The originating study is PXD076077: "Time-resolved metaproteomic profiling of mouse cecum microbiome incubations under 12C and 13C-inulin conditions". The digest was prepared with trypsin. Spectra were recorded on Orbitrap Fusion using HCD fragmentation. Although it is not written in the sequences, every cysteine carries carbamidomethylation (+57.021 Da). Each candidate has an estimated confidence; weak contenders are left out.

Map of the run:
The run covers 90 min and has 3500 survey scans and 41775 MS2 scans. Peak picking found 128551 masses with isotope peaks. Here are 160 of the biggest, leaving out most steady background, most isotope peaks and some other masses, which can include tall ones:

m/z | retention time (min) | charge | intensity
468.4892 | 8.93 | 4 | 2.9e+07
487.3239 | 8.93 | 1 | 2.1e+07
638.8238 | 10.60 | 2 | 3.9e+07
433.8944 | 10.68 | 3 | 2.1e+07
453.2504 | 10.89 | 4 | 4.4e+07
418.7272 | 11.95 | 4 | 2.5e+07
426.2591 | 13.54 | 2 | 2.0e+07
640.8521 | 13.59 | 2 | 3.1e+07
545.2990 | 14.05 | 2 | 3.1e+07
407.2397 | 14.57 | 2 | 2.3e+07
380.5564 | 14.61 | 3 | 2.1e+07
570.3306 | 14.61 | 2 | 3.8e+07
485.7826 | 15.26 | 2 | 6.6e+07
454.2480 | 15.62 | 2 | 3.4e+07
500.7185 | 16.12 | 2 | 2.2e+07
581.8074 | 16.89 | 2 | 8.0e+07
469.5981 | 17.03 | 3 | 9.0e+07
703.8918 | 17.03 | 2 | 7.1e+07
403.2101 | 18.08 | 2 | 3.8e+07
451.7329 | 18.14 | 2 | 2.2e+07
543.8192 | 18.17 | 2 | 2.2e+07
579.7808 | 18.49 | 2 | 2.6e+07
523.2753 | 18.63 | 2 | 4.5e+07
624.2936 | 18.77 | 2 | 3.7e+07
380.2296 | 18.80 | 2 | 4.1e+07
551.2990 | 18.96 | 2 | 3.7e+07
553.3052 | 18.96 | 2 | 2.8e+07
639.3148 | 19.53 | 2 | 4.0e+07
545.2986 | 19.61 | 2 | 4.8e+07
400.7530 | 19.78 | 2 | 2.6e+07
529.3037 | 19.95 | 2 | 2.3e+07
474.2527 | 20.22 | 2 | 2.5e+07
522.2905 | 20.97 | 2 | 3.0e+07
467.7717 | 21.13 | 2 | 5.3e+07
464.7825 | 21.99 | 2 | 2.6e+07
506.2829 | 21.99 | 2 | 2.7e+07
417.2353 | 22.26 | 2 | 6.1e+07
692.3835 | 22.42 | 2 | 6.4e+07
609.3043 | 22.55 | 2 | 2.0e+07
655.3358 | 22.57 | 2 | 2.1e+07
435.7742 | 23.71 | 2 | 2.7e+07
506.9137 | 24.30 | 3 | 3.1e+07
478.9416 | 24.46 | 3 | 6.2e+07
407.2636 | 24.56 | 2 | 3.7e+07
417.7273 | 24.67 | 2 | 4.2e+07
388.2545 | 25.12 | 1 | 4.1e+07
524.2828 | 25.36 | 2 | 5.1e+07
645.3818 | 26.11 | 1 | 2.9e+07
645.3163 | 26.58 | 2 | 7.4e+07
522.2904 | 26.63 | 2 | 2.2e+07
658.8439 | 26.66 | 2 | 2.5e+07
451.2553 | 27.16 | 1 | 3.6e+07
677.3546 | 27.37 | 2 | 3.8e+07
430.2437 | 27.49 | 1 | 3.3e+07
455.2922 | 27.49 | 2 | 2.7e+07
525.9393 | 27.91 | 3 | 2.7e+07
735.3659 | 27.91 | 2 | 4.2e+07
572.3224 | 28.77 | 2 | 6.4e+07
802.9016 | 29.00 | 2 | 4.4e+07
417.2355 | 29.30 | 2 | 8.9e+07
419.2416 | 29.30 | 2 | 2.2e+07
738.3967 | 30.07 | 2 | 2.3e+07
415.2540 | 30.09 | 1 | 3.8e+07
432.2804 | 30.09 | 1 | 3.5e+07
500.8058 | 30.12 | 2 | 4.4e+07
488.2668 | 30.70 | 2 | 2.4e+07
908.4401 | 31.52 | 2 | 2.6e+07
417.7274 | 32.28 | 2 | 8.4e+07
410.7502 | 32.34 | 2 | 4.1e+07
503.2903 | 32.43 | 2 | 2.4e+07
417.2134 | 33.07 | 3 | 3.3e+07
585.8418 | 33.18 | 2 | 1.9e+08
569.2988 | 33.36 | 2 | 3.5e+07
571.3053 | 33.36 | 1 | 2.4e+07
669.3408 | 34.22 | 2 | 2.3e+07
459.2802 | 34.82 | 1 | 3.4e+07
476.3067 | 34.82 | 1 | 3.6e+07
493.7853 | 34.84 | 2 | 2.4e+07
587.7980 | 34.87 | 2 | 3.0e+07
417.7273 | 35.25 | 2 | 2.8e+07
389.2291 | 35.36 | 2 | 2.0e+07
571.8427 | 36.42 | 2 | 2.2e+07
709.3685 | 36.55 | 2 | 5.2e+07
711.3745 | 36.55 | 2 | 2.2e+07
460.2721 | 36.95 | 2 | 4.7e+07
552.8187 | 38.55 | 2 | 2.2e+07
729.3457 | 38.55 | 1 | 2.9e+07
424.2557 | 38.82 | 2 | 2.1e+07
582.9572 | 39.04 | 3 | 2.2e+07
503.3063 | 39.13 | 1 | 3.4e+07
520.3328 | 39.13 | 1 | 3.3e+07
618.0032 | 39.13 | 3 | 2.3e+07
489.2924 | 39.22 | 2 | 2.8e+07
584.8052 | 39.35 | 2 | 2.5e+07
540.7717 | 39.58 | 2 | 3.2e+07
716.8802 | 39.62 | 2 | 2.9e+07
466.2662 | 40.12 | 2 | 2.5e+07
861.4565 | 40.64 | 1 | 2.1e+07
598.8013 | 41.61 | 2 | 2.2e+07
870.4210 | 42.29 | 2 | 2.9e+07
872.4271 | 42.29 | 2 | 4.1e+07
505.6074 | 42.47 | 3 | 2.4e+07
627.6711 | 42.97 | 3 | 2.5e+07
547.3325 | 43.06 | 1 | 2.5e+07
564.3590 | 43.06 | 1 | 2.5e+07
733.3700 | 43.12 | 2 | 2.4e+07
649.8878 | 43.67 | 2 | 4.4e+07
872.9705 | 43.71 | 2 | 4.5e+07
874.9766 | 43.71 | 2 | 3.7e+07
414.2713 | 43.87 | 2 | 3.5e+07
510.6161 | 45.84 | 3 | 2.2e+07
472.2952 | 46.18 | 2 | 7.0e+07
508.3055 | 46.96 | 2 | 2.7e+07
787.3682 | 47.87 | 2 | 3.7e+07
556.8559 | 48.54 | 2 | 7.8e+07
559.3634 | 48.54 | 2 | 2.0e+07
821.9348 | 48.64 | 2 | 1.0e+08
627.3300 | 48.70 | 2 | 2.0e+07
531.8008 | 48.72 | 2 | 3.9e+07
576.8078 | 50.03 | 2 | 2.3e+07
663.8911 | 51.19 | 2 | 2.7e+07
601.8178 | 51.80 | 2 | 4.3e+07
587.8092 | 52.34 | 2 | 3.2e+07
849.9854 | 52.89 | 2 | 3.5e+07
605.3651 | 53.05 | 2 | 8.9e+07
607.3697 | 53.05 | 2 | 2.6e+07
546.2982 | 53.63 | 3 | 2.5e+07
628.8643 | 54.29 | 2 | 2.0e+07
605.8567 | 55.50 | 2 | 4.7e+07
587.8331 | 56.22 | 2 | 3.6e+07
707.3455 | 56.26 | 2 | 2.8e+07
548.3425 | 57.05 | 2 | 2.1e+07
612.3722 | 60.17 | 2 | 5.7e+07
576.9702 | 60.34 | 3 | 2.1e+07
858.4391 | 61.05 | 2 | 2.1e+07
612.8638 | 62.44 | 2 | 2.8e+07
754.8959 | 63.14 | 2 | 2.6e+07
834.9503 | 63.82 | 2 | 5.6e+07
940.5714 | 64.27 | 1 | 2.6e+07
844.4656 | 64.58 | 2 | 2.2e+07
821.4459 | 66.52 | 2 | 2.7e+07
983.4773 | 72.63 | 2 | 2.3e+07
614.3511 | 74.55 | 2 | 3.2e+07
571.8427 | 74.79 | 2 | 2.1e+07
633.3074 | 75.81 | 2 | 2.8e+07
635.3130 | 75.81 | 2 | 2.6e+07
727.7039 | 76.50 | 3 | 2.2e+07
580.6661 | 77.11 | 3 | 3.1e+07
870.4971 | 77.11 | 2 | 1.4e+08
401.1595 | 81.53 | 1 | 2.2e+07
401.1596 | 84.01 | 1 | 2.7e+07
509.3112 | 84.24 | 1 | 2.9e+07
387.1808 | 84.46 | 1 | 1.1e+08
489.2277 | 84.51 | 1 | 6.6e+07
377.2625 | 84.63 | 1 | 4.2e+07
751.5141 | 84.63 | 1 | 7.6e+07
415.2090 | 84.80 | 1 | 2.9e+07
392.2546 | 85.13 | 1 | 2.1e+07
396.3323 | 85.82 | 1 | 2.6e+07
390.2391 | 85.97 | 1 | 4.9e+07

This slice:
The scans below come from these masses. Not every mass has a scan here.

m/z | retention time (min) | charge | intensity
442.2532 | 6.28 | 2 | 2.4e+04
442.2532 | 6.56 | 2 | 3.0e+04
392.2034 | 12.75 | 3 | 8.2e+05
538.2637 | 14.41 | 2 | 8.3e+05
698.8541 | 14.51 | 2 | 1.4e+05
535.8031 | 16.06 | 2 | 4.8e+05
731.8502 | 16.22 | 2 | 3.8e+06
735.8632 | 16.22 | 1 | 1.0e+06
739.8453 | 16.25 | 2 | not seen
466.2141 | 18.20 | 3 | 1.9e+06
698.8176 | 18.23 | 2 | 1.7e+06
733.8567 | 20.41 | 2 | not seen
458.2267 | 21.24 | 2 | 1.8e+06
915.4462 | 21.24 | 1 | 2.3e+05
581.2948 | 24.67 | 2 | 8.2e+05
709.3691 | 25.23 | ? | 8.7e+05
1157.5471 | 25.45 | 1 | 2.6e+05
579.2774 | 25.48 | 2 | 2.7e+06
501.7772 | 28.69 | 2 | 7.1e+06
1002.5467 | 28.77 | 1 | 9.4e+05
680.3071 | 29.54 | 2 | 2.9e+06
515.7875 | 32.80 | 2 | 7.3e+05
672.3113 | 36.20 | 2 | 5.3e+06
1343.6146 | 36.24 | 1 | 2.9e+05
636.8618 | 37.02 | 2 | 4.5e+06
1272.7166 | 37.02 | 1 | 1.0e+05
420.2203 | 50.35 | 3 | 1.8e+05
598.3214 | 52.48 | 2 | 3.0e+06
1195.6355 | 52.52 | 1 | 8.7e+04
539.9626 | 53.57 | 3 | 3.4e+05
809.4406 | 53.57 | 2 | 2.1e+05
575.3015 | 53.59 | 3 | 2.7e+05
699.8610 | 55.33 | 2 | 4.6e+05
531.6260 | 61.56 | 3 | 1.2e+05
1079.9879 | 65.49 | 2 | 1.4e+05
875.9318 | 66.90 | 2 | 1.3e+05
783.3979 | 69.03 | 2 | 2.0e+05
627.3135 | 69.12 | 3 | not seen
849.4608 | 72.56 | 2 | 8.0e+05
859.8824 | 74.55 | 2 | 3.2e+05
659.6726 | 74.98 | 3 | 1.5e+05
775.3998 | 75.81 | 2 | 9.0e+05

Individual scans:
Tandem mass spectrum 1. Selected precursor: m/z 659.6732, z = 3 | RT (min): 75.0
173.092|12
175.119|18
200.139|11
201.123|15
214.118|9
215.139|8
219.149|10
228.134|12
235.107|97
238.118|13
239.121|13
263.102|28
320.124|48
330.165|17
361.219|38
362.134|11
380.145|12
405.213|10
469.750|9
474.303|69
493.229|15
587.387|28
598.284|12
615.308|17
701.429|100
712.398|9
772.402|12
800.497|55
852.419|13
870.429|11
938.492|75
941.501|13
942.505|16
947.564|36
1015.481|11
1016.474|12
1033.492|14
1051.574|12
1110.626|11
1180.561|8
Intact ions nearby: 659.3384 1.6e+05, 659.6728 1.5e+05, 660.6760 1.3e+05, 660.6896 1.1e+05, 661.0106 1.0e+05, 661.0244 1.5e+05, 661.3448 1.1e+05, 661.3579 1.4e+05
What each peak is:
938.49,y(8)
469.75,y(8)²⁺
1051.57,y(9) +L
772.40,y(13)²⁺
263.10,b(2) +DF
320.12,b(3) +G
235.11,a(2)
330.17,int SEL
362.13,int YSE-H2O
380.15,int YSE
493.23,int IYSE
Top candidate: DFGIYSELLPHDLSIEK isolated at M+1 - 90%

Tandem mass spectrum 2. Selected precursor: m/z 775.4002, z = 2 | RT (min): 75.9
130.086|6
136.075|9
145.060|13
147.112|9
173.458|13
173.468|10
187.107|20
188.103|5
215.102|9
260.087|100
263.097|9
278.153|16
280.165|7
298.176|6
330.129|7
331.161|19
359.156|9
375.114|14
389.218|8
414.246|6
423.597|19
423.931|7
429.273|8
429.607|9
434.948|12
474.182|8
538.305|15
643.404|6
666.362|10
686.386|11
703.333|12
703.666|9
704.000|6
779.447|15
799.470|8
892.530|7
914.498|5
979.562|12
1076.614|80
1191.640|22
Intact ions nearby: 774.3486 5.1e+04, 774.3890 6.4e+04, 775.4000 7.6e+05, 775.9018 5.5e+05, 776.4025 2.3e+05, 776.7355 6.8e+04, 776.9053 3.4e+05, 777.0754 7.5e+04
What each peak is:
147.11,y(1) +K
278.15,y(2) +M
538.31,y(4) +FI
666.36,y(5) +Q
779.45,y(6) +L
892.53,y(7) +L
979.56,y(8) +S
1076.61,y(9) +P
1191.64,y(10) +D
145.06,b(2) +SG
260.09,b(3) +D
359.16,b(4) +V
474.18,b(5) +D
130.09,y(1)-NH3
331.16,a(4)
187.11,int DV-CO
215.10,int DV
280.17,int PSL-H2O
298.18,int PSL
330.13,int DVD
389.22,int LQF
686.39,int PSLLQF
Top candidate: SGDVDPSLLQFIMK - 99%

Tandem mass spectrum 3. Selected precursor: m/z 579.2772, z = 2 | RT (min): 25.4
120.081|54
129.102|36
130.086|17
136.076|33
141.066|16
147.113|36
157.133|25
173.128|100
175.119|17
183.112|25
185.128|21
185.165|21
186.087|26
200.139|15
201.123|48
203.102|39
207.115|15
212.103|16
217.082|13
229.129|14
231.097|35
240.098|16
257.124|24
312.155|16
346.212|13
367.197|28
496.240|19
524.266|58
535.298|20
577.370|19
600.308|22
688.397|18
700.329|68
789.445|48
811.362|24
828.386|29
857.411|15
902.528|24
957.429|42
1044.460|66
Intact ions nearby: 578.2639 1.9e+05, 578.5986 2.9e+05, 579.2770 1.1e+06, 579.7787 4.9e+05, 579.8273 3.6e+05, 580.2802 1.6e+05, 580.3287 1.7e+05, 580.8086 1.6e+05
What each peak is:
147.11,y(1) +K
367.20,y(3) +GY
496.24,y(4) +E
700.33,y(6) +GF
828.39,y(7) +Q
957.43,y(8) +E
1044.46,y(9) +S
201.12,b(2) +LS
129.10,y(1)-H2O
130.09,y(1)-NH3
811.36,y(7)-NH3
183.11,b(2)-H2O
312.16,b(3)-H2O
173.13,a(2)
186.09,int QG
217.08,int SE
120.08,imm(F)
136.08,imm(Y)
Top candidate: LSEQGFEGYK - 99%

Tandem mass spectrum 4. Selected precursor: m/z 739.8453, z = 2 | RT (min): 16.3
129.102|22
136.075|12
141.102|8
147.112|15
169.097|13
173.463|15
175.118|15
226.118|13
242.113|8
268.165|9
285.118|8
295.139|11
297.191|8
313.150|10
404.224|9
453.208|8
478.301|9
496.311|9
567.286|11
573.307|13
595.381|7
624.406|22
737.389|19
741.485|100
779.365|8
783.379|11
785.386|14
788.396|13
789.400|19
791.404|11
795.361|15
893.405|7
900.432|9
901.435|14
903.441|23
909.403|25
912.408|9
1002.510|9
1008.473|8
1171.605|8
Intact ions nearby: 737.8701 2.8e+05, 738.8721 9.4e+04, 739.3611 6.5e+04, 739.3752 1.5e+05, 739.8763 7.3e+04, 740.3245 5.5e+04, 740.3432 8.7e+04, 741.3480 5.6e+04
What each peak is:
175.12,y(1) +R
404.22,y(4) +GAT
567.29,y(5) +Y
795.36,y(7) +P[Oxidation]D
909.40,y(8) +N
1008.47,y(9) +V
912.41,b(10)
285.12,b(4)-H2O
453.21,b(6)-H2O
779.37,b(9)-H2O
226.12,int GPA
242.11,int SGP
268.17,int PAV
313.15,int SGPA
136.08,imm(Y)
Top candidate: ASSGPAVNP[Oxidation]DYGATR - 40%

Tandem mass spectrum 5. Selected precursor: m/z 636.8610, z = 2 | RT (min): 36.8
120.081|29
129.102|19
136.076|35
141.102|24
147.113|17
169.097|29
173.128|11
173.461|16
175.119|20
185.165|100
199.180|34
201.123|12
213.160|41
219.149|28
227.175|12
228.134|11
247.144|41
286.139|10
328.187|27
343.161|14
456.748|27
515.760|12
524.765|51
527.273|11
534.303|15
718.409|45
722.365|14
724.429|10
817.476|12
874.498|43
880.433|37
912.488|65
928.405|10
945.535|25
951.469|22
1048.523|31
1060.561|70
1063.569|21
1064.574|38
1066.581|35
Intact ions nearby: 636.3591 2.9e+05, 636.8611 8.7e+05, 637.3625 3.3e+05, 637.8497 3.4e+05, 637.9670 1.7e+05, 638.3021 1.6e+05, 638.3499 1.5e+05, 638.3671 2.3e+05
What each peak is:
175.12,y(1) +R
718.41,y(6)
817.48,y(7) +V
874.50,y(8) +G
945.54,y(9) +A
1060.56,y(10) +D
213.16,b(2) +IV
328.19,b(3) +D
185.17,a(2)
228.13,int AGV
286.14,int VDA
343.16,int VDAG
Top candidate: IVDAGVTEVTIR - 99%

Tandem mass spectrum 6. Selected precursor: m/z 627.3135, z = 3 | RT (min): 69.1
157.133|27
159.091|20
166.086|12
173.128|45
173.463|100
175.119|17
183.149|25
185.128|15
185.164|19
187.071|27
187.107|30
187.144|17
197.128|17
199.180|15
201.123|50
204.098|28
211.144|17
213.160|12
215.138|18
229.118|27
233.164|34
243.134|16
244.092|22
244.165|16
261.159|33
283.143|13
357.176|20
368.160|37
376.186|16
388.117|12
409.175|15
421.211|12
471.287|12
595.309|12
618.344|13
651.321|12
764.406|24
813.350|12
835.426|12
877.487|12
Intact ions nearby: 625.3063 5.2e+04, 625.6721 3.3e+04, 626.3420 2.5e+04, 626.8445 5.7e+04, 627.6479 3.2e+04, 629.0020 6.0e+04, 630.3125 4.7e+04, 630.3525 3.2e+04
What each peak is: nothing assigned
Top candidate: not identified

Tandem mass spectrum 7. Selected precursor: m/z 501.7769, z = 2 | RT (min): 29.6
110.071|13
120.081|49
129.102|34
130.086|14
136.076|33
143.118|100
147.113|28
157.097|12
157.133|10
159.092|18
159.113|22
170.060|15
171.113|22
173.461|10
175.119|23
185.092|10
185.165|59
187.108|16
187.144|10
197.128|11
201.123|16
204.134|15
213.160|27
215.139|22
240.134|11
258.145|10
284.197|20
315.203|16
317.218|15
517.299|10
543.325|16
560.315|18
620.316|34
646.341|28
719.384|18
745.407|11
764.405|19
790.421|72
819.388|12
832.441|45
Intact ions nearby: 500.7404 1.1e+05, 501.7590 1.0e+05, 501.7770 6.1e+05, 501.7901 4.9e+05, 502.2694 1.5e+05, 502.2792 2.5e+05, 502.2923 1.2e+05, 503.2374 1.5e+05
What each peak is:
147.11,y(1) +K
204.13,y(2) +G
317.22,y(3) +I
517.30,y(5) +AE
646.34,y(6) +E
745.41,y(7) +V
832.44,y(8) +S
171.11,b(2) +GI
258.15,b(3) +S
129.10,y(1)-H2O
130.09,y(1)-NH3
187.11,y(2)-NH3
240.13,b(3)-H2O
143.12,a(2)
Top candidate: GISVEAEIGK - 99%

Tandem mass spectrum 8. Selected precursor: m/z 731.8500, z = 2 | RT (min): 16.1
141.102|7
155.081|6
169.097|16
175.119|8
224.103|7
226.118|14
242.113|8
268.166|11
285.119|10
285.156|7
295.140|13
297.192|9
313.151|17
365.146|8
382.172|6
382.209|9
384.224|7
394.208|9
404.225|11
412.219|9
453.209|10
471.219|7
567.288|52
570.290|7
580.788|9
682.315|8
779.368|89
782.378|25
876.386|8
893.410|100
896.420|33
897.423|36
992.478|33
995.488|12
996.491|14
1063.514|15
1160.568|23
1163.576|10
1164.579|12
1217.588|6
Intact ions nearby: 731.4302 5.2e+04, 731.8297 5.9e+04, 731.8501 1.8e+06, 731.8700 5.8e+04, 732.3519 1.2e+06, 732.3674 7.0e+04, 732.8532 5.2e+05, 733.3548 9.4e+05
What each peak is:
175.12,y(1) +R
404.23,y(4) +GAT
567.29,y(5) +Y
682.32,y(6) +D
779.37,y(7) +P
893.41,y(8) +N
992.48,y(9) +V
1063.51,y(10) +A
1160.57,y(11) +P
580.79,y(11)²⁺
1217.59,y(12) +G
471.22,b(6)
570.29,b(7) +V
876.39,y(8)-NH3
285.12,b(4)-H2O
382.17,b(5)-H2O
453.21,b(6)-H2O
141.10,int PA-CO
155.08,int GP
169.10,int PA
224.10,int SGP-H2O
226.12,int GPA
242.11,int SGP
268.17,int PAV
285.16,int AVN
313.15,int SGPA
382.21,int PAVN
Top candidate: ASSGPAVNPDYGATR - 99%

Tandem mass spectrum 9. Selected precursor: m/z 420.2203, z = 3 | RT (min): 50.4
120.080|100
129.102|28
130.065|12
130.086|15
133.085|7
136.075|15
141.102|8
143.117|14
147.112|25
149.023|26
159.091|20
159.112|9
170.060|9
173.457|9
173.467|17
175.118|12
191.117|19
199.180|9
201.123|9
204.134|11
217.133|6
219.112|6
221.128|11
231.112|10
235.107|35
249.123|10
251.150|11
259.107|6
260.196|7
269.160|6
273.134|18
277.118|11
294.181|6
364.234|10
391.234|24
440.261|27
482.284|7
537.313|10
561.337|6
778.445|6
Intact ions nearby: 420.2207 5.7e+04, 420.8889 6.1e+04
What each peak is:
147.11,y(1) +K
778.45,y(6)
129.10,y(1)-H2O
130.09,y(1)-NH3
235.11,a(2)
120.08,imm(F)
Top candidate: DFFAFQDIKK - 60%

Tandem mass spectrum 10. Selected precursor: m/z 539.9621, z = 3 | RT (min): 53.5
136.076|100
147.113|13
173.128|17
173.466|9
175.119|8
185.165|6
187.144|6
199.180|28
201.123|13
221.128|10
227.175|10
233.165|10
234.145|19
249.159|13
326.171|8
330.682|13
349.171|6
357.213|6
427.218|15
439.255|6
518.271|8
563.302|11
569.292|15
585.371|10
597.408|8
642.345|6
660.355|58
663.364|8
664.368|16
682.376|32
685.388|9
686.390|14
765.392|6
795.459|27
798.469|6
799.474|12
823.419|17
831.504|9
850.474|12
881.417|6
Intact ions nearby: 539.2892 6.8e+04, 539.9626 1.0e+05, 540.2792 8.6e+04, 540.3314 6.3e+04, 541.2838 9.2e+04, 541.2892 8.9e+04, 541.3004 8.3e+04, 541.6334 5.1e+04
What each peak is:
147.11,y(1) +K
234.15,y(2) +S
349.17,y(3) +D
563.30,y(5) +TL
660.36,y(6) +P
330.68,y(6)²⁺
823.42,y(7) +Y
357.21,b(3) +KDL
569.29,b(5) +PD
682.38,b(6) +I
795.46,b(7) +L
642.35,y(6)-H2O
664.37,b(6)-H2O
199.18,int IL-CO
227.18,int IL
326.17,int DLP
427.22,int PTLD
439.26,int LPDI
136.08,imm(Y)
Top candidate: KDLPDILYPTLDSK - 99%

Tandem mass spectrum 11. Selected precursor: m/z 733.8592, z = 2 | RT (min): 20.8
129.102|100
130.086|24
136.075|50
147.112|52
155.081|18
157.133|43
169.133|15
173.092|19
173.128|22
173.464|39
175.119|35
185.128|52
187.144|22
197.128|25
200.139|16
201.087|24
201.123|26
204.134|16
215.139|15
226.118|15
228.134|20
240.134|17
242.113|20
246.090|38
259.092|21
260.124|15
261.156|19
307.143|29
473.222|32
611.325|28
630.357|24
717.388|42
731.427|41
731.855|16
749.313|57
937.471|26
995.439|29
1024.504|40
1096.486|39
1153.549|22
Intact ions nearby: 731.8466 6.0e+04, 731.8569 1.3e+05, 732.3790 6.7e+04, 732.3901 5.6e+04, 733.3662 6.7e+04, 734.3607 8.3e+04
What each peak is:
175.12,y(1) +R
630.36,y(6)
717.39,y(7) +S
937.47,y(9) +GY
1024.50,y(10) +S
1153.55,y(11) +E
185.13,b(2) +IA
157.13,a(2)
136.08,imm(Y)
Top candidate: IAEESGYSPATVSR - 99%

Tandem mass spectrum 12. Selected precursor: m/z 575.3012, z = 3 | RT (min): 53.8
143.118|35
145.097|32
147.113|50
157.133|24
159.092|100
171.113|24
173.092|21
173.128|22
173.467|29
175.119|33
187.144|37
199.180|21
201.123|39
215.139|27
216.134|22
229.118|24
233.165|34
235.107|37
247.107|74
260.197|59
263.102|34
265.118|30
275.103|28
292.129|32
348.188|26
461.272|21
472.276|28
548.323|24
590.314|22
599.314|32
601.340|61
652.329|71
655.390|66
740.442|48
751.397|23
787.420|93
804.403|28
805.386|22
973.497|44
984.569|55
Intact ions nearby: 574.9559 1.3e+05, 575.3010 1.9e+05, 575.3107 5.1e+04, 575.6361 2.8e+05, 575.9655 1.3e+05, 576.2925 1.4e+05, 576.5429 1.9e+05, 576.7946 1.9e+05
What each peak is:
147.11,y(1) +K
348.19,y(4) +GSG
461.27,y(5) +I
590.31,y(6) +E
984.57,y(10)
263.10,b(2) +FD
548.32,y(11)-NH3²⁺
235.11,a(2)
Top candidate: FDDFSKPLAIEIGSGK - 90%

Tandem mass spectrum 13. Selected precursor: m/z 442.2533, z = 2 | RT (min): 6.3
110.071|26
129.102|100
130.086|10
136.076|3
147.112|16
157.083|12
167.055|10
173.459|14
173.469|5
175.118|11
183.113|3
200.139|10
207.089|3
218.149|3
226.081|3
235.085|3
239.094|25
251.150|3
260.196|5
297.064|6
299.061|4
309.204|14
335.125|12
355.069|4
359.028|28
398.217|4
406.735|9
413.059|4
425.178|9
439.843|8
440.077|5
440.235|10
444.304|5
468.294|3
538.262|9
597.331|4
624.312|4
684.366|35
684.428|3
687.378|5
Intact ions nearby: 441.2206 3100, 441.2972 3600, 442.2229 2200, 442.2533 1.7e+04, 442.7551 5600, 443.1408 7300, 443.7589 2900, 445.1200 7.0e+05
What each peak is: nothing assigned
Top candidate: none found

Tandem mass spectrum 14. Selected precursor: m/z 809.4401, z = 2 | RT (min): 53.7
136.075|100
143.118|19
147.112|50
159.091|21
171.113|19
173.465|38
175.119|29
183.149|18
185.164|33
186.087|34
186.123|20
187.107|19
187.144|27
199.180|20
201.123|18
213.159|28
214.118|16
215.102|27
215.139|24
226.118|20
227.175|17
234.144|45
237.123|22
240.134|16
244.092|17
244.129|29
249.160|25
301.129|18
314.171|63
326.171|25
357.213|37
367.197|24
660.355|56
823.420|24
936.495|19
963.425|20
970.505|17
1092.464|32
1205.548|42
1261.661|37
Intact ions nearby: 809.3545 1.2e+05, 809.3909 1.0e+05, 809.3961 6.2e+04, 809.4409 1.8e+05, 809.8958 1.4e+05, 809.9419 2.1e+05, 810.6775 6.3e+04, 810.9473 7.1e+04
Same neutral mass as scan 10, at another charge and at about the same time. Recurring here: scan 10's b(3), y(1), y(2), y(6) and y(7).
What each peak is:
147.11,y(1) +K
234.14,y(2) +S
660.36,y(6)
823.42,y(7) +Y
936.50,y(8) +L
1261.66,y(11) +PDI
244.13,b(2) +KD
357.21,b(3) +L
226.12,b(2)-H2O
326.17,int DLP
136.08,imm(Y)
Top candidate: KDLPDILYPTLDSK - 99%

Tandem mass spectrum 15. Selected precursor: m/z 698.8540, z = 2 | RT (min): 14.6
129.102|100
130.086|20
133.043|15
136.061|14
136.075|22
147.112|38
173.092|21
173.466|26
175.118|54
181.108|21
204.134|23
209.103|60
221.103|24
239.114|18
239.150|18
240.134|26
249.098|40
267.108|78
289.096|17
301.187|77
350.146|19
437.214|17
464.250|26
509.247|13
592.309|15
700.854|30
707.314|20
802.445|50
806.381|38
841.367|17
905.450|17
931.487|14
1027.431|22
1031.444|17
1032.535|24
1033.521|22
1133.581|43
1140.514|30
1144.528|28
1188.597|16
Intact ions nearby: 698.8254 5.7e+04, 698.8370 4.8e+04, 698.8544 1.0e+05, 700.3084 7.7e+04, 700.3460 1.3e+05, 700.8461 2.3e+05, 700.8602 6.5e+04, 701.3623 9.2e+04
What each peak is:
147.11,y(1) +K
204.13,y(2) +G
301.19,y(3) +P
1188.60,y(12)
209.10,b(2) +HA
509.25,b(5) +SNV
129.10,y(1)-H2O
130.09,y(1)-NH3
181.11,a(2)
Top candidate: HASNVGIATNMPGK - 90%

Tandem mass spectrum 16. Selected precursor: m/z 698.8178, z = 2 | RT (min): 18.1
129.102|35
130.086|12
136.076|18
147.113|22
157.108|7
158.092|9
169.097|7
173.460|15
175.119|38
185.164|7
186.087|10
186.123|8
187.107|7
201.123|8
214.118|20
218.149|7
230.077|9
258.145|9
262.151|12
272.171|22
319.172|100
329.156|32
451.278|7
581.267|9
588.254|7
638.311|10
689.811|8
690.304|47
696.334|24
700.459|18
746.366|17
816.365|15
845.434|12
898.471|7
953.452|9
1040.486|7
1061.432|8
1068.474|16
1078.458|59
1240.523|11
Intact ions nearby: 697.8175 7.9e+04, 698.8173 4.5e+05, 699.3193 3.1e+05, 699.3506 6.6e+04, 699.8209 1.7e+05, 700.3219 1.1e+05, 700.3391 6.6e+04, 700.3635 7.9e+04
What each peak is:
175.12,y(1) +R
262.15,y(2) +S
319.17,y(3) +G
581.27,y(5) +FD
1068.47,y(9)
1240.52,y(11) +GD
329.16,b(3) +RGD
588.25,b(5) +MQ
816.37,b(7) +VE
1078.46,b(9) +FD
157.11,y(1)-H2O
158.09,y(1)-NH3
1061.43,b(9)-NH3
689.81,prec-H2O²⁺
690.30,prec-NH3²⁺
Top candidate: RGDMQVEFDGSR - 99%

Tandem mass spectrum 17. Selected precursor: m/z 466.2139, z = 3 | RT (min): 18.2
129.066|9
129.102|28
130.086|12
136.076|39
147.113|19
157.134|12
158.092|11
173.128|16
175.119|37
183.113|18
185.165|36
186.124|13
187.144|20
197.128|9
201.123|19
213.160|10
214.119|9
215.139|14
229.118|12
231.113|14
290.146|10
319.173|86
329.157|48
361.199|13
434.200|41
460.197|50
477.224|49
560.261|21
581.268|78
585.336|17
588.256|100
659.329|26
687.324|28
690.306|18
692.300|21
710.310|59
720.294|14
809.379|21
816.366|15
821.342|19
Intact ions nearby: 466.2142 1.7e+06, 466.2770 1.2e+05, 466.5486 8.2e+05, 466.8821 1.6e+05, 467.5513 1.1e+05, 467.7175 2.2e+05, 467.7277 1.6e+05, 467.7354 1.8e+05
The same neutral mass as scan 16, in a different charge state and at about the same time. The peaks in common include that scan's b(3), b(5), b(7), y(1), y(3) and y(5).
What each peak is:
175.12,y(1) +R
319.17,y(3) +GS
434.20,y(4) +D
581.27,y(5) +F
710.31,y(6) +E
809.38,y(7) +V
329.16,b(3) +RGD
460.20,b(4) +M
588.26,b(5) +Q
687.32,b(6) +V
816.37,b(7) +E
158.09,y(1)-NH3
692.30,y(6)-H2O
560.26,a(5)
659.33,a(6)
201.12,int VE-CO
229.12,int VE
Top candidate: RGDMQVEFDGSR - 99%

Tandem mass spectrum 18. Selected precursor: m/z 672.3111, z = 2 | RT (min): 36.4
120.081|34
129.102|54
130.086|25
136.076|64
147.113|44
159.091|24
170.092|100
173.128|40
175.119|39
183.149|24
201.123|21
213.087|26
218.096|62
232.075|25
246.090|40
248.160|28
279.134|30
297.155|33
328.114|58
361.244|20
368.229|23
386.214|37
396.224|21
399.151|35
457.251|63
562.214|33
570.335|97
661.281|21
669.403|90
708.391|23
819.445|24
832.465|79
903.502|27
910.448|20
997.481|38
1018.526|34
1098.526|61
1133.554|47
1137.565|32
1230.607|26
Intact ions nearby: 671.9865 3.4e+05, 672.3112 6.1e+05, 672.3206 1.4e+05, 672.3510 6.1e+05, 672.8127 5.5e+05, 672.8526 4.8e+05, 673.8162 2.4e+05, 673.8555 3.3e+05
What each peak is:
147.11,y(1) +K
248.16,y(2) +T
361.24,y(3) +I
708.39,y(6) +FAE
910.45,y(8) +SD
997.48,y(9) +S
1098.53,y(10) +T
246.09,b(2) +NM
129.10,y(1)-H2O
130.09,y(1)-NH3
218.10,a(2)
120.08,imm(F)
Top candidate: NMTSSDFAEITK - 99%
Likely interfering peptide: IPDDAYVIAPNR/2 at m/z 672.35, with y(1) 175.12, y(3) 386.21, y(4) 457.25, y(5) 570.34, y(6) 669.40, y(7) 832.47, y(8) 903.50, y(9) 1018.53, y(10) 1133.55, y(11) 1230.61

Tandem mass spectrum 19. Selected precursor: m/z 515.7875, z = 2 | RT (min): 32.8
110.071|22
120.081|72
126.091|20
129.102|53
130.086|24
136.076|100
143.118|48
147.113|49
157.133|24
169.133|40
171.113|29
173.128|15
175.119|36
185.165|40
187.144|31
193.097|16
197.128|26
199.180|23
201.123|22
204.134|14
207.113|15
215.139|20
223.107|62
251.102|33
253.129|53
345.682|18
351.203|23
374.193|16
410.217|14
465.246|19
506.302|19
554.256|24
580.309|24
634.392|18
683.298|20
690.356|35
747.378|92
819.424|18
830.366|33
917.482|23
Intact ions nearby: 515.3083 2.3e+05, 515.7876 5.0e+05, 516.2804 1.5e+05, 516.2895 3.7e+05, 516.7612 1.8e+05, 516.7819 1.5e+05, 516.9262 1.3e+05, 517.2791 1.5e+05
What each peak is:
147.11,y(1) +K
204.13,y(2) +G
465.25,y(5) +GFG
690.36,y(7) +PQ
345.68,y(7)²⁺
747.38,y(8) +G
374.19,y(8)²⁺
917.48,y(10) +GI
171.11,b(2) +LG
129.10,y(1)-H2O
130.09,y(1)-NH3
143.12,a(2)
120.08,imm(F)
Top candidate: LGIGPQGFGGK - 98%

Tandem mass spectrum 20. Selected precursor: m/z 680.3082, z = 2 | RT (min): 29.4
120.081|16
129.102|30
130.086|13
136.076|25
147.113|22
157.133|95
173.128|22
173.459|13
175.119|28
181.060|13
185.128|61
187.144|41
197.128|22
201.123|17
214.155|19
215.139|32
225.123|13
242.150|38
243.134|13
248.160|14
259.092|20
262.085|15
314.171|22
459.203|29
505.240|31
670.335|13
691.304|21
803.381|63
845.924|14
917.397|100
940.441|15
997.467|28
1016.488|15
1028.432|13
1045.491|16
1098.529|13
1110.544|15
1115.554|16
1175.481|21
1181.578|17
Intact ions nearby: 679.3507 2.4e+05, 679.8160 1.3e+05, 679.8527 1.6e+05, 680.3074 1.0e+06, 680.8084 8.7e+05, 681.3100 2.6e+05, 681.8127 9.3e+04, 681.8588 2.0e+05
Relative to scan 18, the neutral mass is about 15.99 Da heavier. Shared peaks include that scan's y(1), y(2) and y(10). Moved by the same mass: scan 18's b(2) to 262.09.
What each peak is:
147.11,y(1) +K
248.16,y(2) +T
1098.53,y(10)
262.09,b(2) +NM[Oxidation]
129.10,y(1)-H2O
130.09,y(1)-NH3
120.08,imm(F)
Top candidate: NM[Oxidation]TSSDFAEITK - 90%

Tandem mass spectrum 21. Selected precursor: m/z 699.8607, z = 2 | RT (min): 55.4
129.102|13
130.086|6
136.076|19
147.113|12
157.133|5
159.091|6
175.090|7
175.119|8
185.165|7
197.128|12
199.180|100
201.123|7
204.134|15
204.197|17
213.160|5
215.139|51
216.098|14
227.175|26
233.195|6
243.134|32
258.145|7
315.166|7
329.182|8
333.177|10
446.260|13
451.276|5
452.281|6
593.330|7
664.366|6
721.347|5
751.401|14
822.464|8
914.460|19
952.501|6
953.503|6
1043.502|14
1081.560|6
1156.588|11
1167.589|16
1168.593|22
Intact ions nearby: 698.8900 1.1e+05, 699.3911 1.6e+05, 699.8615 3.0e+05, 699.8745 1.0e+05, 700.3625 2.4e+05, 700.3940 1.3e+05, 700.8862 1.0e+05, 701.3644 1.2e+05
What each peak is:
147.11,y(1) +K
593.33,y(5)
664.37,y(6) +A
751.40,y(7) +S
914.46,y(8) +Y
1043.50,y(9) +E
1156.59,y(10) +I
243.13,b(2) +EI
129.10,y(1)-H2O
130.09,y(1)-NH3
258.15,y(2)-H2O
215.14,a(2)
216.10,int SAG
136.08,imm(Y)
Top candidate: EIIEYSAGFLEK - 98%

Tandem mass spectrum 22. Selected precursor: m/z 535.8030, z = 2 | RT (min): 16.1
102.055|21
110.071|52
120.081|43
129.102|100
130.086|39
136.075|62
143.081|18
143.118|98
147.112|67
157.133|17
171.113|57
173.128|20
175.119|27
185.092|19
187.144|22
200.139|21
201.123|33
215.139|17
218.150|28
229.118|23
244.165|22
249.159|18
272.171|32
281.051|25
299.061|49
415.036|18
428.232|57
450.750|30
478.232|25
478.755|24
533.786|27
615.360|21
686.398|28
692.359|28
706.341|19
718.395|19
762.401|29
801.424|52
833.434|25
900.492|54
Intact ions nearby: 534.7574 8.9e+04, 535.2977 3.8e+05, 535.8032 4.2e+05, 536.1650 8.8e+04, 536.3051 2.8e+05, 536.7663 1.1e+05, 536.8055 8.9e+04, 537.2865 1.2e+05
What each peak is:
147.11,y(1) +K
244.17,y(2) +P
615.36,y(5) +GWK
686.40,y(6) +A
801.42,y(7) +D
900.49,y(8) +V
450.75,y(8)²⁺
171.11,b(2) +AV
129.10,y(1)-H2O
130.09,y(1)-NH3
143.12,a(2)
Top candidate: AVVDAGWKPK - 99%

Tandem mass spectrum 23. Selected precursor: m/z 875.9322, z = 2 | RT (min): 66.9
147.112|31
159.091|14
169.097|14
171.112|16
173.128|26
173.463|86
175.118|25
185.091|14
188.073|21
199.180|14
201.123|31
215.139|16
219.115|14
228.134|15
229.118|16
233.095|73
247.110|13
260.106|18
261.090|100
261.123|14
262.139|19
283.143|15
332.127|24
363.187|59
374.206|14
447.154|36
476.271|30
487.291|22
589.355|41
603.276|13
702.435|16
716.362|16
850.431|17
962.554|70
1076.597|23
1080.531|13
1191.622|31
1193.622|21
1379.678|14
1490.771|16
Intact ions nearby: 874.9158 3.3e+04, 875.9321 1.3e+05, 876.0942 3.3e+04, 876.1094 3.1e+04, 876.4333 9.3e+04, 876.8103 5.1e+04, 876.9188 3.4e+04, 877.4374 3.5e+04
What each peak is:
147.11,y(1) +K
262.14,y(2) +D
363.19,y(3) +T
476.27,y(4) +I
589.36,y(5) +L
702.44,y(6) +I
962.55,y(8) +PY
1076.60,y(9) +N
1191.62,y(10) +D
1490.77,y(13) +ADL
261.09,b(2) +ME
332.13,b(3) +A
447.15,b(4) +D
233.10,a(2)
201.12,int DL-CO
215.14,int IT
229.12,int DL
261.12,int PY
374.21,int PYI
487.29,int PYIL
Top candidate: MEADLDNPYILITDK - 99%

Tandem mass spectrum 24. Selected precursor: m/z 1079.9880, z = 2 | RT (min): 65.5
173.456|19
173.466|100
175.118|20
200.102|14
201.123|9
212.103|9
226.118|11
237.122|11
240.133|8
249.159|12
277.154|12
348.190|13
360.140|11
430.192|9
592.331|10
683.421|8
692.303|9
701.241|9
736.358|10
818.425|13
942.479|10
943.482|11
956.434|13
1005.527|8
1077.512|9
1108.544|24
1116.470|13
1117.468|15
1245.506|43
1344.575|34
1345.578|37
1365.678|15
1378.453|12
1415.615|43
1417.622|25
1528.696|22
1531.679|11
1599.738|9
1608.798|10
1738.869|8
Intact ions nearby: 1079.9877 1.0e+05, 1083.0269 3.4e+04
What each peak is:
175.12,y(1) +R
956.43,y(7)
1116.47,y(8) +C
1245.51,y(9) +E
1344.58,y(10) +V
1415.62,y(11) +A
1528.70,y(12) +L
1599.74,y(13) +A
200.10,b(2) +AQ
430.19,b(4) +TE
360.14,int TEE
1117.47,y(8) isotope
1345.58,y(10) isotope
Top candidate: AQTEEALAVECGYWNNFR isolated at M+1 - 99%

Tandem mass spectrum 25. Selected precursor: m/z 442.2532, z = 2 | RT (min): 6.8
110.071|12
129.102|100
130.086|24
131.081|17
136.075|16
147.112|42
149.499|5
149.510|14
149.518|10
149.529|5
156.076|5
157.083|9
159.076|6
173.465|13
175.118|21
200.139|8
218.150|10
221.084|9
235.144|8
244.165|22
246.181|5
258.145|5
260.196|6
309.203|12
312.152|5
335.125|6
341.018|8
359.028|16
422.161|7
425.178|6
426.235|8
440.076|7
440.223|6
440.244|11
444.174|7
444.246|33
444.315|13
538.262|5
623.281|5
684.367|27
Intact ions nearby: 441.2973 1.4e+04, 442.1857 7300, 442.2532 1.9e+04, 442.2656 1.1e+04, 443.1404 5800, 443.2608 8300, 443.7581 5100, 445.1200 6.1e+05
What each peak is: nothing assigned
Top candidate: no confident match

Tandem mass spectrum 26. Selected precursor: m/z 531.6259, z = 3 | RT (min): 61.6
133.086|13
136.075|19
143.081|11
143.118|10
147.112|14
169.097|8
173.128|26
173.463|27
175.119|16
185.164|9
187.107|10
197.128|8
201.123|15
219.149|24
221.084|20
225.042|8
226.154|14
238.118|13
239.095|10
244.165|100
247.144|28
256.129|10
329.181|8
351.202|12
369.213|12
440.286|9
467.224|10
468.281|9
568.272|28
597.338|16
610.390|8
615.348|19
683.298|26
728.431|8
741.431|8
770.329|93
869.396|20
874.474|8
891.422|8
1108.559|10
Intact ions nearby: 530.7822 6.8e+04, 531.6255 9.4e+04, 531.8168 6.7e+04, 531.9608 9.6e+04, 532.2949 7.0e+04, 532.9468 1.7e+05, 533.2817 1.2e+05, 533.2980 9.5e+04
What each peak is:
147.11,y(1) +K
244.17,y(2) +P
143.08,b(2) +AA
329.18,b(4) +VS
226.15,y(2)-H2O
Top candidate: AAVSIQSLIDHVDPK - 65%

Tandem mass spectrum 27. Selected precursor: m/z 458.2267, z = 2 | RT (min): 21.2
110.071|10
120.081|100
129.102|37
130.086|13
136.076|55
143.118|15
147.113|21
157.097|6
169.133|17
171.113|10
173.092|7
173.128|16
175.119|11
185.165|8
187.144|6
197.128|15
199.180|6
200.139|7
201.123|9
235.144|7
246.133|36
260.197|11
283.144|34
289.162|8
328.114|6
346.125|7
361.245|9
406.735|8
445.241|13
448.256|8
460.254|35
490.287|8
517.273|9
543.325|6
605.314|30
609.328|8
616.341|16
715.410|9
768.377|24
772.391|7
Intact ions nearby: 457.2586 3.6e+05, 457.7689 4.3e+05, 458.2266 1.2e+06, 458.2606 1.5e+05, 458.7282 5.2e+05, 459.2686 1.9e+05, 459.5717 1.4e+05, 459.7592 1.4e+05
What each peak is:
147.11,y(1) +K
260.20,y(2) +L
361.25,y(3) +T
490.29,y(4) +E
605.31,y(5) +D
768.38,y(6) +Y
129.10,y(1)-H2O
130.09,y(1)-NH3
283.14,a(2)
328.11,int DET-H2O
346.13,int DET
120.08,imm(F)
136.08,imm(Y)
Top candidate: FYDETLK - 95%

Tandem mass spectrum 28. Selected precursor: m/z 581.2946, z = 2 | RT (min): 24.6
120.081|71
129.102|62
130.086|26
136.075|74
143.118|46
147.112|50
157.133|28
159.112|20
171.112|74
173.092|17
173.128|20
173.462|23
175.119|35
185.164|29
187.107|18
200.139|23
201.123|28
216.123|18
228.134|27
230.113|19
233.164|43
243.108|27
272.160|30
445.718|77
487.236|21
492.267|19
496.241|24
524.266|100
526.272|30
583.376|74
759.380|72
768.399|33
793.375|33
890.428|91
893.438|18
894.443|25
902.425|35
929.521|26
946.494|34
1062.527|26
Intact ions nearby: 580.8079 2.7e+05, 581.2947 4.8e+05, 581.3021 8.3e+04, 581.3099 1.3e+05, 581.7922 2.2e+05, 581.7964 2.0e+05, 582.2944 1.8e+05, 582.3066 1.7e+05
What each peak is:
147.11,y(1) +K
793.38,y(7)
890.43,y(8) +P
445.72,y(8)²⁺
496.24,y(9)²⁺ +T
171.11,b(2) +VA
272.16,b(3) +T
129.10,y(1)-H2O
130.09,y(1)-NH3
487.24,y(9)-H2O²⁺
143.12,a(2)
Top candidate: VATPGMDTIEK - 99%

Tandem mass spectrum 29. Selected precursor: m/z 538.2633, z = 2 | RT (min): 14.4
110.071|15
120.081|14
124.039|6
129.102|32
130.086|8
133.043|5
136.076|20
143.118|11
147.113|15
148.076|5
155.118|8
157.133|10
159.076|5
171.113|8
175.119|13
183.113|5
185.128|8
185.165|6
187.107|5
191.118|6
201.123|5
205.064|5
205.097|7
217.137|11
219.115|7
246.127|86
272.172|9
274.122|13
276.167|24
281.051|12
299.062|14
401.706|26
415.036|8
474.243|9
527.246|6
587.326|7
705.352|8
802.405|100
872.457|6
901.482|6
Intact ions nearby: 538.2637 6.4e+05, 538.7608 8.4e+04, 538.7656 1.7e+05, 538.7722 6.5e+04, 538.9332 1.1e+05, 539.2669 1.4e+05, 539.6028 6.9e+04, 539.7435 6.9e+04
What each peak is:
175.12,y(1) +R
276.17,y(2) +T
705.35,y(7)
802.41,y(8) +P
401.71,y(8)²⁺
274.12,b(2) +CI
133.04,a(1)
246.13,a(2)
143.12,int VA-CO
171.11,int VA
187.11,int SV
527.25,int PGSVAD
Top candidate: CIPGSVADTR - 70%

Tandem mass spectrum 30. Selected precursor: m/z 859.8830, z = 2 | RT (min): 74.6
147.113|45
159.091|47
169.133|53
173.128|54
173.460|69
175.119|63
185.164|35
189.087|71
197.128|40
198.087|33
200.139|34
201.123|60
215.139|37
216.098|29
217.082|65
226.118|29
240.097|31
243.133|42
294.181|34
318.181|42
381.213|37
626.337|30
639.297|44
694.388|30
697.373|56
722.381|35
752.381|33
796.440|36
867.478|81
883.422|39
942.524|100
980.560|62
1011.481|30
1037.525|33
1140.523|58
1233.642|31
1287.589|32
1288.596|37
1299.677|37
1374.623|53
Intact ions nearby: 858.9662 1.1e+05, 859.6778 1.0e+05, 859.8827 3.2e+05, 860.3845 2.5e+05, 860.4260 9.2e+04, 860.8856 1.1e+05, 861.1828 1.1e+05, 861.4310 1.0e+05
What each peak is:
147.11,y(1) +K
294.18,y(2) +F
381.21,y(3) +S
639.30,y(5) +EE
752.38,y(6) +L
883.42,y(7) +M
1011.48,y(8) +Q
1140.52,y(9) +E
1287.59,y(10) +F
1374.62,y(11) +S
217.08,b(2) +SE
189.09,a(2)
1288.60,y(10) isotope
Top candidate: SEQSFEQMLEESFK - 99%

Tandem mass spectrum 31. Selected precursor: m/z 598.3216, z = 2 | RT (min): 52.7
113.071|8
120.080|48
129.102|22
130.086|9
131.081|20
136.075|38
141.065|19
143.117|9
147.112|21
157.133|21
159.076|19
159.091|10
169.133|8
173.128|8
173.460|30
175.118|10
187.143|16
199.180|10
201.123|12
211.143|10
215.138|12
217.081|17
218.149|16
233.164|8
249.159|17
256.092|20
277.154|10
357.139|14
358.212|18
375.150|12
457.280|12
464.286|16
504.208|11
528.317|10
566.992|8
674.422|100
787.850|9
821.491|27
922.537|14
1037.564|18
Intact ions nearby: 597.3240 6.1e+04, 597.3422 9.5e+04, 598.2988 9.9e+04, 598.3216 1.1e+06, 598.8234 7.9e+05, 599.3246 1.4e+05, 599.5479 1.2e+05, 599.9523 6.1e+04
What each peak is:
147.11,y(1) +K
218.15,y(2) +A
464.29,y(4) +FV
674.42,y(6) +PI
821.49,y(7) +F
922.54,y(8) +T
1037.56,y(9) +D
159.08,b(2) +GT
375.15,b(4) +DT
129.10,y(1)-H2O
130.09,y(1)-NH3
201.12,y(2)-NH3
141.07,b(2)-H2O
256.09,b(3)-H2O
357.14,b(4)-H2O
504.21,b(5)-H2O
131.08,a(2)
211.14,int PI
217.08,int TD
358.21,int FPI
457.28,int PIFV
528.32,int PIFVA
120.08,imm(F)
Top candidate: GTDTFPIFVAK - 99%

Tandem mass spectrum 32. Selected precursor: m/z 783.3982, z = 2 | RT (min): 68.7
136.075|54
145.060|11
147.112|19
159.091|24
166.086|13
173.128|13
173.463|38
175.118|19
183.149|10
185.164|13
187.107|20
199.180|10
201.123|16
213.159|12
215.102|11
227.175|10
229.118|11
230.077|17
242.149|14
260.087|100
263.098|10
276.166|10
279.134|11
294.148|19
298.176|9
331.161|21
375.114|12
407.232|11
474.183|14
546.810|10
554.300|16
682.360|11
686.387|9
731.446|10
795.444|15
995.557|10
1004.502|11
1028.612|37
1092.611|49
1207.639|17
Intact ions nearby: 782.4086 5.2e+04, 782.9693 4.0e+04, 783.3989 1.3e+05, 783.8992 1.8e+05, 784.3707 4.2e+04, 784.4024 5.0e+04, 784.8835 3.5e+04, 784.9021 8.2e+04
Relative to scan 2, the neutral mass is about 16.00 Da heavier. Shared peaks include scan 2's b(2), b(3), b(5) and y(1). Shifted by that mass: scan 2's y(2) to 294.15, y(4) to 554.30, y(5) to 682.36, y(6) to 795.44, y(8) to 995.56.
What each peak is:
147.11,y(1) +K
294.15,y(2) +M[Oxidation]
407.23,y(3) +I
554.30,y(4) +F
682.36,y(5) +Q
795.44,y(6) +L
995.56,y(8) +SL
1092.61,y(9) +P
546.81,y(9)²⁺
1207.64,y(10) +D
145.06,b(2) +SG
260.09,b(3) +D
474.18,b(5) +VD
731.45,y(6)-CH4SO
1028.61,y(9)-CH4SO
173.13,int SL-CO
187.11,int DV-CO
199.18,int LL-CO
201.12,int SL
215.10,int DV
227.18,int LL
242.15,int LQ
298.18,int PSL
686.39,int PSLLQF
Top candidate: SGDVDPSLLQFIM[Oxidation]K - 99%

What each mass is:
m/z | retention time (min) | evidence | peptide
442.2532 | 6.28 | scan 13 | not assigned
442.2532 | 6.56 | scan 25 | not assigned
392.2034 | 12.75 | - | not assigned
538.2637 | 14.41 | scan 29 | CIPGSVADTR (uncertain)
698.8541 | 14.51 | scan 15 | HASNVGIATNMPGK
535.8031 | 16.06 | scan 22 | AVVDAGWKPK
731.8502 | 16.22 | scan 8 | ASSGPAVNPDYGATR
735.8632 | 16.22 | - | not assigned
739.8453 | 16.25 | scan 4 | ASSGPAVNP[Oxidation]DYGATR (only a guess)
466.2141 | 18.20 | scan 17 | RGDMQVEFDGSR
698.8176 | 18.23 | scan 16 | RGDMQVEFDGSR
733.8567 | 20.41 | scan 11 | IAEESGYSPATVSR
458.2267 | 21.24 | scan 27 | FYDETLK
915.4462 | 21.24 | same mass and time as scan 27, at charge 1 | FYDETLK
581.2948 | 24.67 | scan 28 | VATPGMDTIEK
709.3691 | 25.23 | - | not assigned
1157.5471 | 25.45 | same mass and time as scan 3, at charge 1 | LSEQGFEGYK
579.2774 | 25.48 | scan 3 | LSEQGFEGYK
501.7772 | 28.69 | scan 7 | GISVEAEIGK
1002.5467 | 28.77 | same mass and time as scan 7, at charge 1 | GISVEAEIGK
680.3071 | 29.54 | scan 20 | NM[Oxidation]TSSDFAEITK
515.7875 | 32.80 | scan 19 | LGIGPQGFGGK
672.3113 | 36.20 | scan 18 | NMTSSDFAEITK
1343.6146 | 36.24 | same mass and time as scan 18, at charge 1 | NMTSSDFAEITK
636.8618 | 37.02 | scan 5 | IVDAGVTEVTIR
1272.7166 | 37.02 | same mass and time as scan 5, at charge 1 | IVDAGVTEVTIR
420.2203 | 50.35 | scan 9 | DFFAFQDIKK (uncertain)
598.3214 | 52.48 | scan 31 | GTDTFPIFVAK
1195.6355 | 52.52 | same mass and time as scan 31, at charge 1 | GTDTFPIFVAK
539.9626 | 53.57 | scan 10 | KDLPDILYPTLDSK
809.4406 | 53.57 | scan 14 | KDLPDILYPTLDSK
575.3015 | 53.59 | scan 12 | FDDFSKPLAIEIGSGK
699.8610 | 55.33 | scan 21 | EIIEYSAGFLEK
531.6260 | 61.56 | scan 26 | AAVSIQSLIDHVDPK (uncertain)
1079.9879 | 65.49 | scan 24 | AQTEEALAVECGYWNNFR isolated at M+1
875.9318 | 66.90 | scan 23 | MEADLDNPYILITDK
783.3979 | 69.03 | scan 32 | SGDVDPSLLQFIM[Oxidation]K
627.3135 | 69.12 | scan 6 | not assigned
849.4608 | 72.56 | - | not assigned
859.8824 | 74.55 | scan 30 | SEQSFEQMLEESFK
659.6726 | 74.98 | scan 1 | DFGIYSELLPHDLSIEK isolated at M+1
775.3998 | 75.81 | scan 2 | SGDVDPSLLQFIMK